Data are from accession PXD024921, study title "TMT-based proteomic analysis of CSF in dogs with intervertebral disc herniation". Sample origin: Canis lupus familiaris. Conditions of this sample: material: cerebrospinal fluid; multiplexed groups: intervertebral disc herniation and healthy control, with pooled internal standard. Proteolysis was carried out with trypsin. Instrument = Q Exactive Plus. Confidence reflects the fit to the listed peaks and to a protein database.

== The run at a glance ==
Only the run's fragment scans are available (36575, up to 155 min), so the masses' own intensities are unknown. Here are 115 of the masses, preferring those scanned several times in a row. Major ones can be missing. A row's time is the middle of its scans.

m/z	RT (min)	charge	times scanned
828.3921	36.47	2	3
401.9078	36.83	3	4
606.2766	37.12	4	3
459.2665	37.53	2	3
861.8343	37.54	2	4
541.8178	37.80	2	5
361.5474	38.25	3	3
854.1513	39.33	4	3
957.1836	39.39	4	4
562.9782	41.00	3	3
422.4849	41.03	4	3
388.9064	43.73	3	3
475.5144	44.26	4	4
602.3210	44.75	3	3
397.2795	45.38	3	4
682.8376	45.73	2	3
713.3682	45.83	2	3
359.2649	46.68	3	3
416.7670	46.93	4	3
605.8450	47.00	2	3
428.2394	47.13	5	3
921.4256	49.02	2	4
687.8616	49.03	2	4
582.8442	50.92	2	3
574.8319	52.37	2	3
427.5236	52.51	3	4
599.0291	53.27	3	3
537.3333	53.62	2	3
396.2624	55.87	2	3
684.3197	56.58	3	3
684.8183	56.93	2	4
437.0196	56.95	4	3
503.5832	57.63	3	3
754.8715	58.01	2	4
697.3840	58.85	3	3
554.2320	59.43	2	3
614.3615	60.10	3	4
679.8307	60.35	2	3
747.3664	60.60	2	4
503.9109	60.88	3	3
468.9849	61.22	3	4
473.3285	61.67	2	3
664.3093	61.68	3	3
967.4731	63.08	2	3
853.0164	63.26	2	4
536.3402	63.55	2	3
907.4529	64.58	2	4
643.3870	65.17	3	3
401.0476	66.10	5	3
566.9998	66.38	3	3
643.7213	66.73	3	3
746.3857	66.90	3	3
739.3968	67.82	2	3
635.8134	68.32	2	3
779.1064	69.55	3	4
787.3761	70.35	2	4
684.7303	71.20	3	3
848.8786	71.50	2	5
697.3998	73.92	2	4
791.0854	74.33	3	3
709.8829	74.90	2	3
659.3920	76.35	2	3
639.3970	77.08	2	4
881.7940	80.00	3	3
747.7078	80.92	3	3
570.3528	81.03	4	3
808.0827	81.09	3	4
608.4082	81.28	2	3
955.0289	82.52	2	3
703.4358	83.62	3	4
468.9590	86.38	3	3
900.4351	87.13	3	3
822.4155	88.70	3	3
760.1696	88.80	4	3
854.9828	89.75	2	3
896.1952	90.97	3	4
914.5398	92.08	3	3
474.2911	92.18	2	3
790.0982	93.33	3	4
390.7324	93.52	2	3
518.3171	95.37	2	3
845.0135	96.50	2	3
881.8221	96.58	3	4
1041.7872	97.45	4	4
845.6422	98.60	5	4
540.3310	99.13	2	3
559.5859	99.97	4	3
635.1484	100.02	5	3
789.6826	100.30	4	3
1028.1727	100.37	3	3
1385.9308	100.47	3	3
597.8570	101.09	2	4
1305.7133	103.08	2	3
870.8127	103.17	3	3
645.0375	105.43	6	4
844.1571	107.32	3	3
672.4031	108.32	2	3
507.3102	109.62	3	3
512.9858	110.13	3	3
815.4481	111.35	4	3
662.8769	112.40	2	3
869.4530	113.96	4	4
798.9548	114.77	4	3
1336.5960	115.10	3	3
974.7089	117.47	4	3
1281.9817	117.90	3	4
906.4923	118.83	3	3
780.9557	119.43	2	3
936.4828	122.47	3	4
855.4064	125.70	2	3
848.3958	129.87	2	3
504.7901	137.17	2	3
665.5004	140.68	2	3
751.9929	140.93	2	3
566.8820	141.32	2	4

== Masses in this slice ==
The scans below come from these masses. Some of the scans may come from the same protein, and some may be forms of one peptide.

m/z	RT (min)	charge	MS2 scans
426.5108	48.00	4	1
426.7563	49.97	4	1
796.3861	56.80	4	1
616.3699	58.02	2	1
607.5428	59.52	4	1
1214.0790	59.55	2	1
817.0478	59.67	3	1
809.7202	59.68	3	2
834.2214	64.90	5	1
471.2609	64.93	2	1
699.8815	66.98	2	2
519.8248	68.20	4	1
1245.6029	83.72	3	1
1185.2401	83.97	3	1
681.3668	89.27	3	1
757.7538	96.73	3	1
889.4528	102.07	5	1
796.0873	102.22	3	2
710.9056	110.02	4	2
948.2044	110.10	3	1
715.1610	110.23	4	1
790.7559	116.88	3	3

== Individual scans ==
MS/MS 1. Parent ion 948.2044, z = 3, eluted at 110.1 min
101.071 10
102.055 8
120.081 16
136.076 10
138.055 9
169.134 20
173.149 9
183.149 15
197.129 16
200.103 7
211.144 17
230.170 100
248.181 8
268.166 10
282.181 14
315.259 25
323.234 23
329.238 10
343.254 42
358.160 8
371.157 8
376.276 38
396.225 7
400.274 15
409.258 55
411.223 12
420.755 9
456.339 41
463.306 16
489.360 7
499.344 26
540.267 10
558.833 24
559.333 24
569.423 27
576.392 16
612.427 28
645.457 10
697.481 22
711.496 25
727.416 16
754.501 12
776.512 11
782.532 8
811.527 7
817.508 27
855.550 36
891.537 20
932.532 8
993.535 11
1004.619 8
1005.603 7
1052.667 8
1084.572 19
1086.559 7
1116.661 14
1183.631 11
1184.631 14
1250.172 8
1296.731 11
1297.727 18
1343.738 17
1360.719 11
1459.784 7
Top hit: [TMT6plex]-ILLQGTPVAQMVEDAIDGDRLK[TMT6plex] picked at isotope +2
Match confidence: 98%
Close rivals: none
Annotated peaks:
Q immonium: 101.07
E immonium: 102.06
int PV-CO: 169.13
int PV: 197.13
int AQ: 200.10
whole tag: 230.17
int PVA: 268.17
a1: 315.26
y3 2+: 323.23
b1: 343.25
y1: 376.28
int PVAQ: 396.23
y5 2+: 409.26
b2: 456.34
y2: 489.36
y8 2+: 558.83
y8 2+ 13C: 559.33
b3: 569.42
y3: 645.46
b4: 697.48
b5: 754.50
y5: 817.51
b6: 855.55
y6: 932.53
y16 2+: 993.54
y8: 1116.66
y20-NH3 2+: 1184.63
y10: 1360.72
y11: 1459.78

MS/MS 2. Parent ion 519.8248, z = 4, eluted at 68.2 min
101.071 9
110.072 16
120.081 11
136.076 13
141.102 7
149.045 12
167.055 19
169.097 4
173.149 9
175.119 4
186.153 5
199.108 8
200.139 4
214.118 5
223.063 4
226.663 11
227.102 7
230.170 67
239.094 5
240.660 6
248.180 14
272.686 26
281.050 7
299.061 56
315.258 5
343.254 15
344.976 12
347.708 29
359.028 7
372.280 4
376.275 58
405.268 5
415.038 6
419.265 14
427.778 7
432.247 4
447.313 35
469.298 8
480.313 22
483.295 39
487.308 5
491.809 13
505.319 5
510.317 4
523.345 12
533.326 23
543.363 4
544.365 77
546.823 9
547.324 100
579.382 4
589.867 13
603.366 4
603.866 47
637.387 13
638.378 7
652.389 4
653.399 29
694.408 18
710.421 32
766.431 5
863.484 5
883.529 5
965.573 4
Top hit: [TMT6plex]-K[TMT6plex]SYQQIVNIPAK[TMT6plex]
Match confidence: 99%
Close rivals: none
Annotated peaks:
Q immonium: 101.07
Y immonium: 136.08
int PA-CO: 141.10
int PA: 169.10
int VN: 214.12
whole tag: 230.17
y3 2+: 272.69
y1: 376.28
b3 2+: 419.27
y2: 447.31
b4 2+: 483.30
y3: 544.37
b5 2+: 547.32
b6 2+: 603.87
b7 2+: 653.40
b8 2+: 710.42
b4: 965.57
Probably co-isolated: [TMT6plex]-LHVDPENFK[TMT6plex]/3 at m/z 519.63, with b2 480.31, y2 523.35, b3 579.38, y3 637.39, b4 694.41, y4 766.43, y5 863.48

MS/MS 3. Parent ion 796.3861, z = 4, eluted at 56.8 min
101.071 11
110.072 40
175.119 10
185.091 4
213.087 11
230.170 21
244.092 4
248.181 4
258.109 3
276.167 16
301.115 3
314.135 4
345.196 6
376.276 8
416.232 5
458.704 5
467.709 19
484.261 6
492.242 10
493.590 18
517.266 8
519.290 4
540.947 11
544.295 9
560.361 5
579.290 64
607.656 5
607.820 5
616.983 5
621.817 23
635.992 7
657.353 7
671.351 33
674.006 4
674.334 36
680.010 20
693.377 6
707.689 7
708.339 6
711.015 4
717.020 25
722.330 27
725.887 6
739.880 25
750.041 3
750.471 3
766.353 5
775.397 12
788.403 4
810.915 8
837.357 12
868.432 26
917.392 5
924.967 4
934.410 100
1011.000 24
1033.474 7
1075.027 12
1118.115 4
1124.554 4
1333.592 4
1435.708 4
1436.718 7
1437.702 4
Top hit: [TMT6plex]-GQEGVQREEVHAADLGDQVPDTESETR picked at isotope +1
Match confidence: 98%
Close rivals: none
Annotated peaks:
Q immonium: 101.07
H immonium: 110.07
y1: 175.12
int PD-CO: 185.09
int PD: 213.09
whole tag: 230.17
int DQ: 244.09
int QE: 258.11
y2: 276.17
int GDQ: 301.12
int PDT: 314.14
y8-H2O 2+: 458.70
y8 2+: 467.71
b7-NH3 2+: 484.26
y4: 492.24
b11 3+: 493.59
b12 3+: 517.27
b13 3+: 540.95
b3: 544.30
b14 3+: 579.29
b15 3+: 616.98
b9 2+: 621.82
b16 3+: 635.99
b10 2+: 671.35
b17 3+: 674.33
b18 3+: 717.02
y6: 722.33
b11 2+: 739.88
b19 3+: 750.04
b12 2+: 775.40
b13 2+: 810.92
y7: 837.36
b14 2+: 868.43
y8-NH3: 917.39
b15 2+: 924.97
y8: 934.41
b17 2+: 1011.00
y9: 1033.47
b18 2+: 1075.03
b19 2+: 1124.55
y12: 1333.59

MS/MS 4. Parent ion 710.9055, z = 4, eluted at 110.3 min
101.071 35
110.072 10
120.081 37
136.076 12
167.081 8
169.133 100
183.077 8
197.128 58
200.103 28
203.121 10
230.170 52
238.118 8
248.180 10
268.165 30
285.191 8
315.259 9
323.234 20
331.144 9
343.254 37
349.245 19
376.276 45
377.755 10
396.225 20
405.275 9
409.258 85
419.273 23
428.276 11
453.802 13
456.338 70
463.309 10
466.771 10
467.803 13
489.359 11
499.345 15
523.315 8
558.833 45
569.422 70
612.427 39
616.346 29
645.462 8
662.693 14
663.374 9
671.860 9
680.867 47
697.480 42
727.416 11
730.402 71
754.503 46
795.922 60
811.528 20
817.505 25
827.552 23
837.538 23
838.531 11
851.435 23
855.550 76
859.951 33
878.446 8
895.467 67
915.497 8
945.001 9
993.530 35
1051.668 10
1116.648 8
Top hit: [TMT6plex]-ILLQGTPVAQMVEDAIDGDRLK[TMT6plex]
Match confidence: 99%
Close rivals: none
Annotated peaks:
Q immonium: 101.07
int PV-CO: 169.13
int PV: 197.13
int AQ: 200.10
whole tag: 230.17
int PVA: 268.17
a1: 315.26
y3 2+: 323.23
int AQM: 331.14
b1: 343.25
y1: 376.28
int PVAQ: 396.23
y5 2+: 409.26
b2: 456.34
y6 2+: 466.77
y2: 489.36
y7 2+: 523.32
y8 2+: 558.83
b3: 569.42
y9 2+: 616.35
y3: 645.46
y16 3+: 662.69
y10-H2O 2+: 671.86
y10 2+: 680.87
b4: 697.48
y11 2+: 730.40
b5: 754.50
y12 2+: 795.92
y5: 817.51
a6: 827.55
b6-H2O: 837.54
b6-NH3: 838.53
y13-NH3 2+: 851.44
b6: 855.55
y13 2+: 859.95
y14 2+: 895.47
y15 2+: 945.00
y16 2+: 993.53
b8: 1051.67
y8: 1116.65

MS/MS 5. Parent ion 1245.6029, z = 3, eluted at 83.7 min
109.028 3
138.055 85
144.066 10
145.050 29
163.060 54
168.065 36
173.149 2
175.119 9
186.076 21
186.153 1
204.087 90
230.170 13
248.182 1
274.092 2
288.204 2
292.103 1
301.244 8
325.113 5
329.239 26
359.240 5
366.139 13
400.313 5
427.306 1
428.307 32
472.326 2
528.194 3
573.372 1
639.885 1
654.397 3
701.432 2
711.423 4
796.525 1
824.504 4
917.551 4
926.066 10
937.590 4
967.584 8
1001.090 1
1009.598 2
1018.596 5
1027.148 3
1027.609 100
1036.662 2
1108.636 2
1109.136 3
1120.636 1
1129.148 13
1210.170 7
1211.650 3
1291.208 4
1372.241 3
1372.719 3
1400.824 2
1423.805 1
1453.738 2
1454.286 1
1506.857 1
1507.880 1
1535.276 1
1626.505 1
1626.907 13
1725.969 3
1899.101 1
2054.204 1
Top hit: [TMT6plex]-VVPEGILVNQTLAIR with an N-glycan of about 1882 Da, composition not settled, taking the precursor as the M+2 isotope peak
Match confidence: 90%
Close rivals: none
Annotated peaks:
HexNAc fragment: 138.06
HexNAc fragment: 144.07
HexNAc-2H2O: 168.07
y1: 175.12
HexNAc-H2O: 186.08
HexNAc: 204.09
whole tag: 230.17
NeuAc-H2O: 274.09
y2: 288.20
NeuAc: 292.10
a1: 301.24
b1: 329.24
y3: 359.24
HexHexNAc: 366.14
a2: 400.31
b2: 428.31
y4: 472.33
Hex2HexNAc: 528.19
y5: 573.37
b4: 654.40
y6: 701.43
b5: 711.42
b6: 824.50
Y0 2+: 926.07
b7: 937.59
b8: 1036.66
Y2 2+: 1129.15
Y3 2+: 1210.17
Y4 2+: 1291.21
Y5 2+: 1372.24
Y1: 2054.20

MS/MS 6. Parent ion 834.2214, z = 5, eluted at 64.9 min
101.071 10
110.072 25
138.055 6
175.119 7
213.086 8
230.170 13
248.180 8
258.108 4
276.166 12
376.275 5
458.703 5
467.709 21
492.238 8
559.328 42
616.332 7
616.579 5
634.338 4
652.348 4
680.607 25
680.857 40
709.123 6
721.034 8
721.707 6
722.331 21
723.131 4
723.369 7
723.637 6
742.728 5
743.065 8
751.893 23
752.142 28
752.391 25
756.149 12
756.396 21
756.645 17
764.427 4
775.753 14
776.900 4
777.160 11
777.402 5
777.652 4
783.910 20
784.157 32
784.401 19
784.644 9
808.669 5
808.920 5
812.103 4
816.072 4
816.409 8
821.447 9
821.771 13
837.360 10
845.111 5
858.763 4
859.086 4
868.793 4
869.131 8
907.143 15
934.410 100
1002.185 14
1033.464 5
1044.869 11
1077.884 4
Top hit: [TMT6plex]-TLDPEAK[TMT6plex]GQEGVQREEVHAADLGDQVPDTESETR picked at isotope +2
Match confidence: 90%
Close rivals: none
Annotated peaks:
Q immonium: 101.07
H immonium: 110.07
y1: 175.12
int DP: 213.09
whole tag: 230.17
int QE: 258.11
y2: 276.17
y8-H2O 2+: 458.70
y8 2+: 467.71
y4: 492.24
b3: 559.33
y6: 722.33
b16 3+: 742.73
b16 3+ 13C: 743.07
b10 2+: 764.43
b17 3+: 775.75
b18 3+: 821.45
y7: 837.36
b19 3+: 845.11
b20 3+: 868.79
b20 3+ 13C: 869.13
b21 3+: 907.14
y8: 934.41
b24 3+: 1002.19
y9: 1033.46
b25 3+: 1044.87
b26 3+: 1077.88

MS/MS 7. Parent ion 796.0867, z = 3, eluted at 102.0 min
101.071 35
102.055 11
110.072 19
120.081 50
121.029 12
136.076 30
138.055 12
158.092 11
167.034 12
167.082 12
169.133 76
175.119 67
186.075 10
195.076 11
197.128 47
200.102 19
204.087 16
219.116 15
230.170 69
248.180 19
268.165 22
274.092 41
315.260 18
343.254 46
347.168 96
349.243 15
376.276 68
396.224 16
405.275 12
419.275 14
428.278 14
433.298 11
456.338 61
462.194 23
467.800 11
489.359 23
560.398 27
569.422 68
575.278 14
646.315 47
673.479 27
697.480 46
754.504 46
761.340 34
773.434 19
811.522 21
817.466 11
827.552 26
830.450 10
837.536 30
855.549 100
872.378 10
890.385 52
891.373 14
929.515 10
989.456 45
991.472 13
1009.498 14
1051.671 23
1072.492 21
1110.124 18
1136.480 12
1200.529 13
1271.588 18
Against scan 4, the neutral mass is about 454.35 Da lighter. Recurring here: that scan's b1, b2, b3, b4, b5, b6 and b8.
Top hit: [TMT6plex]-ILLQGTPVAQM[Oxidation]VEDAIDGDR
Match confidence: 99%
Close rivals: none
Annotated peaks:
Q immonium: 101.07
E immonium: 102.06
y1-NH3: 158.09
int PV-CO: 169.13
y1: 175.12
int PV: 197.13
int AQ: 200.10
whole tag: 230.17
int PVA: 268.17
a1: 315.26
b1: 343.25
y3: 347.17
int PVAQ: 396.22
b2: 456.34
y4: 462.19
b3: 569.42
y5: 575.28
y6: 646.32
b4: 697.48
b5: 754.50
y7: 761.34
a6: 827.55
b6-H2O: 837.54
b6: 855.55
y8-H2O: 872.38
y8: 890.39
y9: 989.46
b8: 1051.67
y10-CH4SO: 1072.49
y10: 1136.48
y12-CH4SO: 1271.59

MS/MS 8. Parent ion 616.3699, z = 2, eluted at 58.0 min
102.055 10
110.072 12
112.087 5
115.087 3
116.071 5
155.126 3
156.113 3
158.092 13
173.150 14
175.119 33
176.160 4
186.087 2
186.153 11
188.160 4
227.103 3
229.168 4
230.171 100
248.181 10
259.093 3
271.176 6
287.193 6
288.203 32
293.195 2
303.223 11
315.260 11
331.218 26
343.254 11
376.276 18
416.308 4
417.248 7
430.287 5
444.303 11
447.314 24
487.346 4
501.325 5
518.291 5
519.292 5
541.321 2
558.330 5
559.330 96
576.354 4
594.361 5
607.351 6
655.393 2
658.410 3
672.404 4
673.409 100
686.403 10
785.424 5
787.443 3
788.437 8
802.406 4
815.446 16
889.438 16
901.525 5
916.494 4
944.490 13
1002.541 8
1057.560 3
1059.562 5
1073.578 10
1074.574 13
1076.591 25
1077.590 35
Top hit: [TMT6plex]-TLDPEAK[TMT6plex]
Match confidence: 99%
Close rivals: none
Annotated peaks:
E immonium: 102.06
whole tag: 230.17
a1: 303.22
b1: 331.22
y1: 376.28
a2: 416.31
y2-NH3: 430.29
b2: 444.30
y2: 447.31
b3-H2O: 541.32
b3: 559.33
y3: 576.35
y4-H2O: 655.39
y4: 673.41
b5: 785.42
y5: 788.44
y6: 901.53
Probably co-isolated: [TMT6plex]-ISANAEELR/2 at m/z 616.35, with y1 175.12, y2 288.20, y3 417.25, b3 501.33, b5 686.40, y7 802.41, b6 815.45, y8 889.44, b7 944.49

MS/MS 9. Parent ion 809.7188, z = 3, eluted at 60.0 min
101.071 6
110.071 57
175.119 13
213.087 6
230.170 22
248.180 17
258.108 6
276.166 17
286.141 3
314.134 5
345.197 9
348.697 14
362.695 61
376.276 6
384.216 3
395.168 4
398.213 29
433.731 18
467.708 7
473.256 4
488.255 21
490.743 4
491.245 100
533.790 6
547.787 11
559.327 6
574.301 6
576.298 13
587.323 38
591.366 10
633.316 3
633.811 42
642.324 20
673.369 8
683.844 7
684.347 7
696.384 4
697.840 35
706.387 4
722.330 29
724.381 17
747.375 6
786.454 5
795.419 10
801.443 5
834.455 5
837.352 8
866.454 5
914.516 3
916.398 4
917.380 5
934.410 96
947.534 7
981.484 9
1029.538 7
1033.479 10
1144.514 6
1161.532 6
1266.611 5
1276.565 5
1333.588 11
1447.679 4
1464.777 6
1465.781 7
Top hit: [TMT6plex]-EEVHAADLGDQVPDTESETR
Match confidence: 99%
Close rivals: none
Annotated peaks:
Q immonium: 101.07
H immonium: 110.07
y1: 175.12
int PD: 213.09
whole tag: 230.17
int AAD: 258.11
y2: 276.17
int DLG: 286.14
int PDT: 314.13
b4 2+: 362.70
int HAAD: 395.17
b5 2+: 398.21
b6 2+: 433.73
y8 2+: 467.71
b2: 488.26
b7 2+: 491.25
b8 2+: 547.79
a3: 559.33
b9 2+: 576.30
b3: 587.32
b10 2+: 633.81
a4: 696.38
b11 2+: 697.84
y6: 722.33
b4: 724.38
b12 2+: 747.38
b5: 795.42
y7: 837.35
b6: 866.45
y8-H2O: 916.40
y8-NH3: 917.38
y8: 934.41
b7: 981.48
y9: 1033.48
y10-NH3: 1144.51
y10: 1161.53
b10: 1266.61
y11: 1276.57
y12: 1333.59

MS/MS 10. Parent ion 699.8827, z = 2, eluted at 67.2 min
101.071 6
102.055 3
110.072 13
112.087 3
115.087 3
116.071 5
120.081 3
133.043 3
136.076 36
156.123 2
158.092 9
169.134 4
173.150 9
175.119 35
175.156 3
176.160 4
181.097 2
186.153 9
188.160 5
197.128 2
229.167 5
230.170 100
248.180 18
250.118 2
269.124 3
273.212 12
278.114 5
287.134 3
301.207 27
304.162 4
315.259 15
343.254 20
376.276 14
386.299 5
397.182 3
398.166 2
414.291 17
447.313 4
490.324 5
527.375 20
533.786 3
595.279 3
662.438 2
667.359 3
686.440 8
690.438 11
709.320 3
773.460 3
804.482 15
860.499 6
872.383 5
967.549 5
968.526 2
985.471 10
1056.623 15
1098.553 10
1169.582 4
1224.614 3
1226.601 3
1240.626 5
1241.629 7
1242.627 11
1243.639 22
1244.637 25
Top hit: [TMT6plex]-AILYNYQER
Match confidence: 99%
Close rivals: none
Annotated peaks:
Q immonium: 101.07
E immonium: 102.06
R-NH3 immonium: 112.09
Y immonium: 136.08
y1-NH3: 158.09
y1: 175.12
whole tag: 230.17
a1: 273.21
y2-NH3: 287.13
b1: 301.21
y2: 304.16
a2: 386.30
b2: 414.29
b3: 527.38
y4: 595.28
b4: 690.44
y5: 709.32
b5: 804.48
y6: 872.38
b6: 967.55
y7: 985.47
y8: 1098.55

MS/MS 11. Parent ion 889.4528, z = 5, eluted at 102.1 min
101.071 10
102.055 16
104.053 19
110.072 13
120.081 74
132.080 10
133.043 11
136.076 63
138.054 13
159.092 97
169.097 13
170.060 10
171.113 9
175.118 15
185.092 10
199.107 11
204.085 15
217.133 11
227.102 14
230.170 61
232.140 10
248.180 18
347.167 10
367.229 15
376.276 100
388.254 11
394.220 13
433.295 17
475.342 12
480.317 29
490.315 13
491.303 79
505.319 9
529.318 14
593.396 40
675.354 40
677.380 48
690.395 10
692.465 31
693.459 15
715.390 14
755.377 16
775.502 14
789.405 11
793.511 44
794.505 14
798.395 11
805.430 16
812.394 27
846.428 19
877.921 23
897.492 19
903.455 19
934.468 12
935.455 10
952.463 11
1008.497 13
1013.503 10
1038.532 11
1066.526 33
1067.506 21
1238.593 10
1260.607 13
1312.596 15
Top hit: [TMT6plex]-HLIVTPSGC[Carbamidomethyl]GEQ[Deamidated]NMIGMTPTVIALHYLDQTEQWDK[TMT6plex] picked at isotope +1
Match confidence: 65%
Close rivals: [TMT6plex]-HLIVTPSGC[Carbamidomethyl]GEQN[Deamidated]MIGMTPTVIALHYLDQTEQWDK[TMT6plex] picked at isotope +1 25%
Annotated peaks under the best match:
Q immonium: 101.07
E immonium: 102.06
M immonium: 104.05
H immonium: 110.07
C(cam) immonium: 133.04
Y immonium: 136.08
W immonium: 159.09
int IG: 171.11
int PS: 185.09
int TP: 199.11
whole tag: 230.17
b1: 367.23
y1: 376.28
b5-H2O 2+: 388.25
y4-H2O 2+: 394.22
b2: 480.32
y2: 491.30
b3: 593.40
y3: 677.38
b4: 692.47
b12 2+: 755.38
b5-H2O: 775.50
b5: 793.51
y4: 805.43
b13 2+: 812.39
b14 2+: 877.92
y8-H2O: 1260.61

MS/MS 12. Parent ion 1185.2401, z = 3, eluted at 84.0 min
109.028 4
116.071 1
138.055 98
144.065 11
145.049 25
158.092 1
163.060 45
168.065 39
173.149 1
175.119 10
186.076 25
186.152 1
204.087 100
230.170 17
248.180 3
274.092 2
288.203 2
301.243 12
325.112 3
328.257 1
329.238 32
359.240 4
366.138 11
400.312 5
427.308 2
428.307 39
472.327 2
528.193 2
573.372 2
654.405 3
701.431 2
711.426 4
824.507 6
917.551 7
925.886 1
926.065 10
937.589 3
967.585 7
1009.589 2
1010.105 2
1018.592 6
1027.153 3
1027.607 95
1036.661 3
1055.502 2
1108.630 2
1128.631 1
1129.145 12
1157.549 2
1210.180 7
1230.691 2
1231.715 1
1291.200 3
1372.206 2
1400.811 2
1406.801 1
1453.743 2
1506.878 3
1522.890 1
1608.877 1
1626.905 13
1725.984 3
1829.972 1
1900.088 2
Top hit: [TMT6plex]-VVPEGILVN[Glycan:HexNAc2Hex8]QTLAIR
Match confidence: 90%
Close rivals: none
Annotated peaks:
HexNAc fragment: 138.06
HexNAc fragment: 144.07
y1-NH3: 158.09
HexNAc-2H2O: 168.07
y1: 175.12
HexNAc-H2O: 186.08
HexNAc: 204.09
whole tag: 230.17
y2: 288.20
a1: 301.24
b1: 329.24
y3: 359.24
HexHexNAc: 366.14
a2: 400.31
b2: 428.31
y4: 472.33
Hex2HexNAc: 528.19
y5: 573.37
b4: 654.41
y6: 701.43
b5: 711.43
b6: 824.51
Y0 2+: 926.07
b7: 937.59
b8: 1036.66
Y2 2+: 1129.15
Y3 2+: 1210.18
Y4 2+: 1291.20
y13-NH3: 1406.80
y14: 1522.89

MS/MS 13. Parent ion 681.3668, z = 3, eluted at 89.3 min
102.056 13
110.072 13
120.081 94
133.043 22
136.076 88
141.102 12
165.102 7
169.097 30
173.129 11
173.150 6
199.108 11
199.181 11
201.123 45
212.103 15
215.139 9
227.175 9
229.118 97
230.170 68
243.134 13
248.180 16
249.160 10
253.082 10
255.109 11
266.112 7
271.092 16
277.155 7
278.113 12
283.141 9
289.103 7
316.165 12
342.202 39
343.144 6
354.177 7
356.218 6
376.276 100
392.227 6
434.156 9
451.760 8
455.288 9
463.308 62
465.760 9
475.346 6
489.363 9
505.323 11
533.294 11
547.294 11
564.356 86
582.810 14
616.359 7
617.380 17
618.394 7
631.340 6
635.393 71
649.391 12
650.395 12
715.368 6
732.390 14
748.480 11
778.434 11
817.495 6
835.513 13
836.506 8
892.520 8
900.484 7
Top hit: VELLYNPAFC[Carbamidomethyl]SLATSK[TMT6plex]
Match confidence: 99%
Close rivals: none
Annotated peaks:
E immonium: 102.06
F immonium: 120.08
C(cam) immonium: 133.04
Y immonium: 136.08
int PA-CO: 141.10
int PA: 169.10
int LL-CO: 199.18
a2: 201.12
int NP: 212.10
int EL-CO: 215.14
int LL: 227.18
b2: 229.12
whole tag: 230.17
int EL: 243.13
int LY-CO: 249.16
int LY: 277.16
int YN: 278.11
int NPA: 283.14
int PAF: 316.17
b3: 342.20
int ELL: 356.22
y1: 376.28
b4: 455.29
y2: 463.31
y3: 564.36
y4-H2O: 617.38
y4: 635.39
b6-NH3: 715.37
b6: 732.39
y5: 748.48
y6-H2O: 817.50
y6: 835.51
b8: 900.48

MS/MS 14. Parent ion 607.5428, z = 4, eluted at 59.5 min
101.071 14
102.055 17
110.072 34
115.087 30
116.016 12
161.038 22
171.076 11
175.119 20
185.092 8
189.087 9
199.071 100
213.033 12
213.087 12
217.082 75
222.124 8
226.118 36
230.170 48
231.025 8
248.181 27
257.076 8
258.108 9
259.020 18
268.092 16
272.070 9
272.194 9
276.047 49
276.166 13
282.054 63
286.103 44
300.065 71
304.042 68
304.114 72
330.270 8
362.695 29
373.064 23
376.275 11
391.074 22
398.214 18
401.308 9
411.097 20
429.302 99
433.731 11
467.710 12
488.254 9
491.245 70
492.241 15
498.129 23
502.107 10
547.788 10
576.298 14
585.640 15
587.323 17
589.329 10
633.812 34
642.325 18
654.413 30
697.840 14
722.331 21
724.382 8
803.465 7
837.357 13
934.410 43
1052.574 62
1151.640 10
Same neutral mass as scan 9, at another charge and at about the same time. Shared peaks include that scan's b10 2+, b11 2+, y1, y2, y6, y7, y8 and y8 2+.
Top hit: [TMT6plex]-EEVHAADLGDQVPDTESETR
Match confidence: 99%
Close rivals: none
Annotated peaks:
Q immonium: 101.07
E immonium: 102.06
H immonium: 110.07
y1: 175.12
whole tag: 230.17
int AAD: 258.11
y2: 276.17
b4 2+: 362.70
b5 2+: 398.21
b6 2+: 433.73
y8 2+: 467.71
b2: 488.25
b7 2+: 491.25
y4: 492.24
b8 2+: 547.79
b9 2+: 576.30
b3: 587.32
b10 2+: 633.81
b11 2+: 697.84
y6: 722.33
b4: 724.38
y7: 837.36
y8: 934.41

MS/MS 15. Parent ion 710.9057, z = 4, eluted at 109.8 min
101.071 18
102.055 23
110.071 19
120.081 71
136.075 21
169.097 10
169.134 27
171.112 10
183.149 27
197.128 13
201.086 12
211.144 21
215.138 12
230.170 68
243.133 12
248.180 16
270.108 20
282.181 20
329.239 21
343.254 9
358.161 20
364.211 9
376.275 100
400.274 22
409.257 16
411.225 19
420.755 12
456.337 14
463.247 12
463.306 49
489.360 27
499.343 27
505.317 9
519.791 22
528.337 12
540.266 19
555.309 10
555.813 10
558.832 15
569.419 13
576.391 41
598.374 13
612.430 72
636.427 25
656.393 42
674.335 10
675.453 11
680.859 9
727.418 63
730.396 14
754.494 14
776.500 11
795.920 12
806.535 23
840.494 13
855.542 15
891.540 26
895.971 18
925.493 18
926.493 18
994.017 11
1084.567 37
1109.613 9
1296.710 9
The same precursor as scan 4. Recurring here: scan 4's b6, y1, y2, y5 2+, y8 2+, y10 2+, y11 2+ and y12 2+.
Top hit: [TMT6plex]-ILLQGTPVAQMVEDAIDGDRLK[TMT6plex]
Match confidence: 99%
Close rivals: none
Annotated peaks:
Q immonium: 101.07
E immonium: 102.06
whole tag: 230.17
b1: 343.25
y1: 376.28
y5 2+: 409.26
b2: 456.34
y2: 489.36
y8 2+: 558.83
b3: 569.42
y10 2+: 680.86
y11 2+: 730.40
b5: 754.49
y12 2+: 795.92
b6: 855.54

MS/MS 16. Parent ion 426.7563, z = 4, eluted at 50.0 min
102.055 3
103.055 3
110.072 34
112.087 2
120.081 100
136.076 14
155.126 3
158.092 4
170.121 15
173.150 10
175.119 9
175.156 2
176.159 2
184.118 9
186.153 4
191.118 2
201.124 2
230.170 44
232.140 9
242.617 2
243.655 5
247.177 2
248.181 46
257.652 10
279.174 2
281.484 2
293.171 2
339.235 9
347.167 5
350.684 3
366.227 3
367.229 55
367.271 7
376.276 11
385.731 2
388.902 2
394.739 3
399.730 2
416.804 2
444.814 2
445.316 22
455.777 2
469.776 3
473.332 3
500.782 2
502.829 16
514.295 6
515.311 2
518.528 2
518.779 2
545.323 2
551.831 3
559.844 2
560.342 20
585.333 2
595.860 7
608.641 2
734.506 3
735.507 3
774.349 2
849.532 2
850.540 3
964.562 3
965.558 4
Top hit: [TMT6plex]-HFAN[Deamidated]DGVK[TMT6plex]K[TMT6plex]
Match confidence: 99%
Close rivals: none
Annotated peaks:
H immonium: 110.07
F immonium: 120.08
b1 2+: 184.12
whole tag: 230.17
b2 2+: 257.65
b3 2+: 293.17
a1: 339.24
b4 2+: 350.68
b1: 367.23
y2 2+: 367.27
y1: 376.28
y3 2+: 416.80
y4 2+: 445.32
y5 2+: 502.83
b2: 514.30
y6-NH3 2+: 551.83
y6 2+: 560.34
b3: 585.33
y7 2+: 595.86

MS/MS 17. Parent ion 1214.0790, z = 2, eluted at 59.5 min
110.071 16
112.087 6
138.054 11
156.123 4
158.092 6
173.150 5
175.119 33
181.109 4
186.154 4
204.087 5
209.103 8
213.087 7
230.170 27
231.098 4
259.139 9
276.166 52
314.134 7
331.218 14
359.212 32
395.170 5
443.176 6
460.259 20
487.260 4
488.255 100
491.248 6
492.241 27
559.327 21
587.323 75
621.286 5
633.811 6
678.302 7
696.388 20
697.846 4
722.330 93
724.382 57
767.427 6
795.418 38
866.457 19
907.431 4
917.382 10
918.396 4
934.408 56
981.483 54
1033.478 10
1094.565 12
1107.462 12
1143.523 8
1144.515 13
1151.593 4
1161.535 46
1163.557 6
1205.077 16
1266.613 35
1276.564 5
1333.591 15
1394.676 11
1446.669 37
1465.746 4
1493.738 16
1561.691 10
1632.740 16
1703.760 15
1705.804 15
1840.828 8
Same neutral mass as scan 14, in a different charge state and at about the same time. The peaks in common include scan 14's b4, b10 2+, b11 2+, y1, y2, y4, y6 and y8.
Top hit: [TMT6plex]-EEVHAADLGDQVPDTESETR
Match confidence: 99%
Close rivals: none
Annotated peaks:
H immonium: 110.07
R-NH3 immonium: 112.09
y1-NH3: 158.09
y1: 175.12
int HA-CO: 181.11
int HA: 209.10
int PD: 213.09
whole tag: 230.17
int TE: 231.10
y2-NH3: 259.14
y2: 276.17
int PDT: 314.13
a1: 331.22
b1: 359.21
int HAAD: 395.17
int PDTE: 443.18
a2: 460.26
b2: 488.26
y4: 492.24
a3: 559.33
b3: 587.32
y5: 621.29
b10 2+: 633.81
a4: 696.39
b11 2+: 697.85
y6: 722.33
b4: 724.38
a5: 767.43
b5: 795.42
b6: 866.46
y8-NH3: 917.38
y8: 934.41
b7: 981.48
y9: 1033.48
b8: 1094.57
y10-H2O: 1143.52
y10-NH3: 1144.52
b9: 1151.59
y10: 1161.54
precursor-H2O 2+: 1205.08
b10: 1266.61
y11: 1276.56
y12: 1333.59
b11: 1394.68
y13: 1446.67
a12: 1465.75
b12: 1493.74
y14: 1561.69
y15: 1632.74
y16: 1703.76
y17: 1840.83

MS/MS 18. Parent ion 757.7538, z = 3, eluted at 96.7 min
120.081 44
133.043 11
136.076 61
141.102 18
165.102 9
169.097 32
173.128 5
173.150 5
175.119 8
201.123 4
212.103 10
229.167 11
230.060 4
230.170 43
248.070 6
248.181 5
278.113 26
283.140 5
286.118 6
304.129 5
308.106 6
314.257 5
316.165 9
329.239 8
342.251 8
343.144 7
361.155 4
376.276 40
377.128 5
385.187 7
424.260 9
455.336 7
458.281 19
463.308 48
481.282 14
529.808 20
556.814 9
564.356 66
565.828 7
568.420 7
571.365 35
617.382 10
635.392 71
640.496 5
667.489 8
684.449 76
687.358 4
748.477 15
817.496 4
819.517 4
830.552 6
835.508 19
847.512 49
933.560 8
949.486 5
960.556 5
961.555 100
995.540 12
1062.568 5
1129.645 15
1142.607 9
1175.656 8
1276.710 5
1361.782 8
Compared with scan 13, the neutral mass is about 229.16 Da heavier. Shared peaks include scan 13's y1, y2, y3, y4, y5 and y6. Moved by the same mass: scan 13's b2 to 458.28, b3 to 571.37, b4 to 684.45, b6 to 961.56, b8 to 1129.65.
Top hit: [TMT6plex]-VELLYNPAFC[Carbamidomethyl]SLATSK[TMT6plex]
Match confidence: 99%
Close rivals: none
Annotated peaks:
F immonium: 120.08
C(cam) immonium: 133.04
Y immonium: 136.08
int PA-CO: 141.10
int PA: 169.10
int SL-CO: 173.13
int SL: 201.12
int NP: 212.10
int C[Carbamidomethyl]S-H2O: 230.06
whole tag: 230.17
int C[Carbamidomethyl]S: 248.07
int YN: 278.11
int NPA: 283.14
int FC[Carbamidomethyl]: 308.11
int PAF: 316.17
b1: 329.24
int C[Carbamidomethyl]SL-H2O: 343.14
int C[Carbamidomethyl]SL: 361.16
y1: 376.28
b2: 458.28
y2: 463.31
y3: 564.36
b3: 571.37
y4-H2O: 617.38
y4: 635.39
b4: 684.45
y5: 748.48
y6-H2O: 817.50
a5: 819.52
y6: 835.51
b5: 847.51
a6: 933.56
b6: 961.56
y7: 995.54
b8: 1129.65
y8: 1142.61
b9: 1276.71

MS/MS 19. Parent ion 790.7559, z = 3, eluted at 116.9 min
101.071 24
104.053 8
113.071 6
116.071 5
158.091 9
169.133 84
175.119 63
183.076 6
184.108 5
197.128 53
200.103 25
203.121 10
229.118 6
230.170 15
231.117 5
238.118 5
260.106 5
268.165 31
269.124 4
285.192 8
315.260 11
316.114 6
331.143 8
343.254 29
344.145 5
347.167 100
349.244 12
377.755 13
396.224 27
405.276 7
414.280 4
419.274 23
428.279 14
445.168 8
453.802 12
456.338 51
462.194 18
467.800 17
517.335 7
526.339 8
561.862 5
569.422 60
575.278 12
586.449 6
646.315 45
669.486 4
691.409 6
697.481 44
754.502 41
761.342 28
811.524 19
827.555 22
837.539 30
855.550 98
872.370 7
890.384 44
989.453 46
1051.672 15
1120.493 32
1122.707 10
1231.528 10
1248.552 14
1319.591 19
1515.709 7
Compared with scan 7, the neutral mass is about 15.99 Da lighter. Recurring here: that scan's y1, y3, y4, y5, y6, y7, y8 and y9. Moved by the same mass: scan 7's y10 to 1120.49.
Top hit: [TMT6plex]-ILLQGTPVAQMVEDAIDGDR
Match confidence: 99%
Close rivals: none
Annotated peaks:
Q immonium: 101.07
M immonium: 104.05
y1-NH3: 158.09
int PV-CO: 169.13
y1: 175.12
int PV: 197.13
int AQ: 200.10
int MV-CO: 203.12
int VE: 229.12
whole tag: 230.17
int MV: 231.12
int QM: 260.11
int PVA: 268.17
a1: 315.26
int EDA: 316.11
int AQM: 331.14
b1: 343.25
int VED: 344.15
y3: 347.17
int PVAQ: 396.22
y4-NH3: 445.17
b2: 456.34
y4: 462.19
b3: 569.42
y5: 575.28
y6: 646.32
a4: 669.49
b4: 697.48
b5: 754.50
y7: 761.34
a6: 827.56
b6-H2O: 837.54
b6: 855.55
y8-H2O: 872.37
y8: 890.38
y9: 989.45
b8: 1051.67
y10: 1120.49
b9: 1122.71
y11-NH3: 1231.53
y11: 1248.55
y12: 1319.59
y14: 1515.71

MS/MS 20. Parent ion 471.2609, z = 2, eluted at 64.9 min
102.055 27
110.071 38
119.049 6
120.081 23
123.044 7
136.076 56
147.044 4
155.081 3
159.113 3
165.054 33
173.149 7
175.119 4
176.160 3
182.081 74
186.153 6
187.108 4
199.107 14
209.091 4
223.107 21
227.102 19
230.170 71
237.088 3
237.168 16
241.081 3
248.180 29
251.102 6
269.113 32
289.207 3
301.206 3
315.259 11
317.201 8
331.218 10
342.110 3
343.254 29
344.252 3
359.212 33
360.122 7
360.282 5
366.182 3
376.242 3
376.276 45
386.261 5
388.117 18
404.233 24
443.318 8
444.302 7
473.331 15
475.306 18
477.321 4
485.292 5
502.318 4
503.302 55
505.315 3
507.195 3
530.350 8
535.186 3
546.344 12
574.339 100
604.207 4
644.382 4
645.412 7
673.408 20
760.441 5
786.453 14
Top hit: [TMT6plex]-SSVAVSY
Match confidence: 98%
Close rivals: none
Annotated peaks:
Y immonium: 136.08
y1: 182.08
whole tag: 230.17
y2-H2O: 251.10
y2: 269.11
a1: 289.21
b1: 317.20
a2: 376.24
b2: 404.23
a3: 475.31
b3-H2O: 485.29
b3: 503.30
a4: 546.34
b4: 574.34
a5: 645.41
b5: 673.41
b6: 760.44

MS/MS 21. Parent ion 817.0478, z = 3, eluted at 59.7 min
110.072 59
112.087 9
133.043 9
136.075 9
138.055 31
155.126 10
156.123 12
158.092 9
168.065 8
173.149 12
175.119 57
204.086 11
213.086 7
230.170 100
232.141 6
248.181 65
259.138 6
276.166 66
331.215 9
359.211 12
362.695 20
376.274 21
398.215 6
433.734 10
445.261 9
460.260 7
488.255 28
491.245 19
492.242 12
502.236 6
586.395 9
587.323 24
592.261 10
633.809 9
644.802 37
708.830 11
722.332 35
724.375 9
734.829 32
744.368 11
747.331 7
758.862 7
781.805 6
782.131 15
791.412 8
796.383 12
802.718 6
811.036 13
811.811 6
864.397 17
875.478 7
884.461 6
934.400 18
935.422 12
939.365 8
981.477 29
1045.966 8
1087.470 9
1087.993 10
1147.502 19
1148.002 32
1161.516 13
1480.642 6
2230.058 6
Against scan 17, the neutral mass is about 21.98 Da heavier. The peaks in common include that scan's b3, b4, b7, y1, y2, y4, y6 and y8. Moved by the same mass, divided by the ion's charge: that scan's b10 2+ to 644.80, b11 2+ to 708.83.
Top hit: [TMT6plex]-EEVHAADLGDQVPDTESETR and a sodium ion in place of a proton (+21.982 Da), position not fixed by the fragments
Match confidence: 90%
Close rivals: none
Annotated peaks:
H immonium: 110.07
R-NH3 immonium: 112.09
y1-NH3: 158.09
y1: 175.12
int PD: 213.09
whole tag: 230.17
y2-NH3: 259.14
y2: 276.17
a1: 331.22
b1: 359.21
b4 2+: 362.70
b5 2+: 398.22
b6 2+: 433.73
a2: 460.26
b2: 488.26
b7 2+: 491.25
y4: 492.24
b3: 587.32
b10 2+: 644.80
b11 2+: 708.83
y6: 722.33
b4: 724.38
y13 2+: 734.83
precursor-H2O 3+: 811.04
b14 2+: 864.40
y8: 934.40
b7: 981.48
y19 2+: 1045.97

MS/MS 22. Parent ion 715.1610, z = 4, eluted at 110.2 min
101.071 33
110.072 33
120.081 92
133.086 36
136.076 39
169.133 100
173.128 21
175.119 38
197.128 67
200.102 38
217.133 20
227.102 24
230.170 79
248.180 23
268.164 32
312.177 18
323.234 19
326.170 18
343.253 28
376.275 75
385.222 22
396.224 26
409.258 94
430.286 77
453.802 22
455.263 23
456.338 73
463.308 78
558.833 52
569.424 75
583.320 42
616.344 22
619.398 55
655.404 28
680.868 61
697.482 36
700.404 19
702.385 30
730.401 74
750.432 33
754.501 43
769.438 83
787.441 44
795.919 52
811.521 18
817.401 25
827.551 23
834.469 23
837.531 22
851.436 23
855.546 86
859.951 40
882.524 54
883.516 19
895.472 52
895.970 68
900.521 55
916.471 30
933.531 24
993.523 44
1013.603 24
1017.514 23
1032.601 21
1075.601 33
Top hit: [TMT6plex]-ILLQGTP[Oxidation]VAQMVEDAIDGDRLK[TMT6plex] picked at isotope +1
Match confidence: 85%
Close rivals: none of these 15%
Annotated peaks:
Q immonium: 101.07
whole tag: 230.17
y3 2+: 323.23
b1: 343.25
y1: 376.28
int DRL: 385.22
y5 2+: 409.26
b2: 456.34
y8 2+: 558.83
b3: 569.42
y9 2+: 616.34
y10 2+: 680.87
b4: 697.48
y11 2+: 730.40
b5: 754.50
y12 2+: 795.92
a6: 827.55
b6-H2O: 837.53
y13-NH3 2+: 851.44
b6: 855.55
y13 2+: 859.95
y14 2+: 895.47
y14 2+ 13C: 895.97

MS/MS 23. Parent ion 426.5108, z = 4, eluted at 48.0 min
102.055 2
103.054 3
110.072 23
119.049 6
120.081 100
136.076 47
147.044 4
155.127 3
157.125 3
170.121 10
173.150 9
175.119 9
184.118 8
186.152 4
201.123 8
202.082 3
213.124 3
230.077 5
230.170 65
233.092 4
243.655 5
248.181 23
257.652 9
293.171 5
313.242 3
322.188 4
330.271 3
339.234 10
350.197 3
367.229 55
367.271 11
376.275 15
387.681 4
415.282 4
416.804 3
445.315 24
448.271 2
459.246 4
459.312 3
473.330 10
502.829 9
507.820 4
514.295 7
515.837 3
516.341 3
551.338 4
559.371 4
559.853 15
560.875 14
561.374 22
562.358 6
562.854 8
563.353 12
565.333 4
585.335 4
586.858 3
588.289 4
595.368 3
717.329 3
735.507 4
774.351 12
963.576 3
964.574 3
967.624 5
Relative to scan 16, the neutral mass is about 0.98 Da lighter. Recurring here: that scan's b2 2+, b3, b3 2+, y1, y2 2+, y3 2+, y4 2+ and y5 2+. Moved by the same mass, divided by the ion's charge: scan 16's b4 2+ to 350.20, y6 2+ to 559.85, y7 2+ to 595.37.
Top hit: [TMT6plex]-HFANDGVK[TMT6plex]K[TMT6plex]
Match confidence: 99%
Close rivals: none
Annotated peaks:
H immonium: 110.07
F immonium: 120.08
b1 2+: 184.12
int ND-CO: 202.08
int ND: 230.08
whole tag: 230.17
b2 2+: 257.65
b3 2+: 293.17
a1: 339.23
b4 2+: 350.20
b1: 367.23
y2 2+: 367.27
y1: 376.28
y3 2+: 416.80
y4 2+: 445.32
y5 2+: 502.83
b2: 514.30
y6-NH3 2+: 551.34
y6 2+: 559.85
b3: 585.34
y7-NH3 2+: 586.86
y7 2+: 595.37

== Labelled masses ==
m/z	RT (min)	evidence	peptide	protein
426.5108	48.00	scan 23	[TMT6plex]-HFANDGVK[TMT6plex]K[TMT6plex]	Complement C3 (A0A8C0NYP3)
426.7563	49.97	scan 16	[TMT6plex]-HFAN[Deamidated]DGVK[TMT6plex]K[TMT6plex]	Complement C3 (A0A8C0NYP3)
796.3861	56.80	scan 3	[TMT6plex]-GQEGVQREEVHAADLGDQVPDTESETR picked at isotope +1	Complement C3 (A0A8C0NYP3)
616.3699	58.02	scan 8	[TMT6plex]-TLDPEAK[TMT6plex]	Complement C3 (A0A8C0NYP3)
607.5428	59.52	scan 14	[TMT6plex]-EEVHAADLGDQVPDTESETR	Complement C3 (A0A8C0NYP3)
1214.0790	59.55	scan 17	[TMT6plex]-EEVHAADLGDQVPDTESETR	Complement C3 (A0A8C0NYP3)
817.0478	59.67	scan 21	[TMT6plex]-EEVHAADLGDQVPDTESETR + a sodium ion in place of a proton (+21.982 Da) (site open)	Complement C3 (A0A8C0NYP3)
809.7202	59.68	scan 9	[TMT6plex]-EEVHAADLGDQVPDTESETR	Complement C3 (A0A8C0NYP3)
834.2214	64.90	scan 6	[TMT6plex]-TLDPEAK[TMT6plex]GQEGVQREEVHAADLGDQVPDTESETR picked at isotope +2	Complement C3 (A0A8C0NYP3)
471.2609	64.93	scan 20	[TMT6plex]-SSVAVSY	Complement C3 (A0A8C0NYP3)
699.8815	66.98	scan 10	[TMT6plex]-AILYNYQER	Complement C3 (A0A8C0NYP3)
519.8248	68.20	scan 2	[TMT6plex]-K[TMT6plex]SYQQIVNIPAK[TMT6plex]	Complement C3 (A0A8C0NYP3)
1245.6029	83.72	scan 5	[TMT6plex]-VVPEGILVNQTLAIR carrying about 1882 Da of N-glycan of unsettled composition, taking the precursor as the M+2 isotope peak	Complement C3 (A0A8C0NYP3)
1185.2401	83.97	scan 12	[TMT6plex]-VVPEGILVN[Glycan:HexNAc2Hex8]QTLAIR	Complement C3 (A0A8C0NYP3)
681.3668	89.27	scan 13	VELLYNPAFC[Carbamidomethyl]SLATSK[TMT6plex]	Complement C3 (A0A8C0NYP3)
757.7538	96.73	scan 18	[TMT6plex]-VELLYNPAFC[Carbamidomethyl]SLATSK[TMT6plex]	Complement C3 (A0A8C0NYP3)
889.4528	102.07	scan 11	[TMT6plex]-HLIVTPSGC[Carbamidomethyl]GEQ[Deamidated]NMIGMTPTVIALHYLDQTEQWDK[TMT6plex] picked at isotope +1 (uncertain)	Complement C3 (A0A8C0NYP3)
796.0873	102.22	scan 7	[TMT6plex]-ILLQGTPVAQM[Oxidation]VEDAIDGDR	Complement C3 (A0A8C0NYP3)
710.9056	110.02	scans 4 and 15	[TMT6plex]-ILLQGTPVAQMVEDAIDGDRLK[TMT6plex]	Complement C3 (A0A8C0NYP3)
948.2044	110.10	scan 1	[TMT6plex]-ILLQGTPVAQMVEDAIDGDRLK[TMT6plex] picked at isotope +2	Complement C3 (A0A8C0NYP3)
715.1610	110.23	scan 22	[TMT6plex]-ILLQGTP[Oxidation]VAQMVEDAIDGDRLK[TMT6plex] picked at isotope +1	Complement C3 (A0A8C0NYP3)
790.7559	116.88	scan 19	[TMT6plex]-ILLQGTPVAQMVEDAIDGDR	Complement C3 (A0A8C0NYP3)

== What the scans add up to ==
- Scans 1, 2, 3, 4, 5, 6, 7, 8, 9, 10, 11, 12, 13, 14, 15, 16, 17, 18, 19, 20, 21, 22 and 23: 13 peptides of Complement C3 (C3, A0A8C0NYP3). These scans cover residues 899-907, 914-948, 969-977 and 981-1086 of its 1713 residues.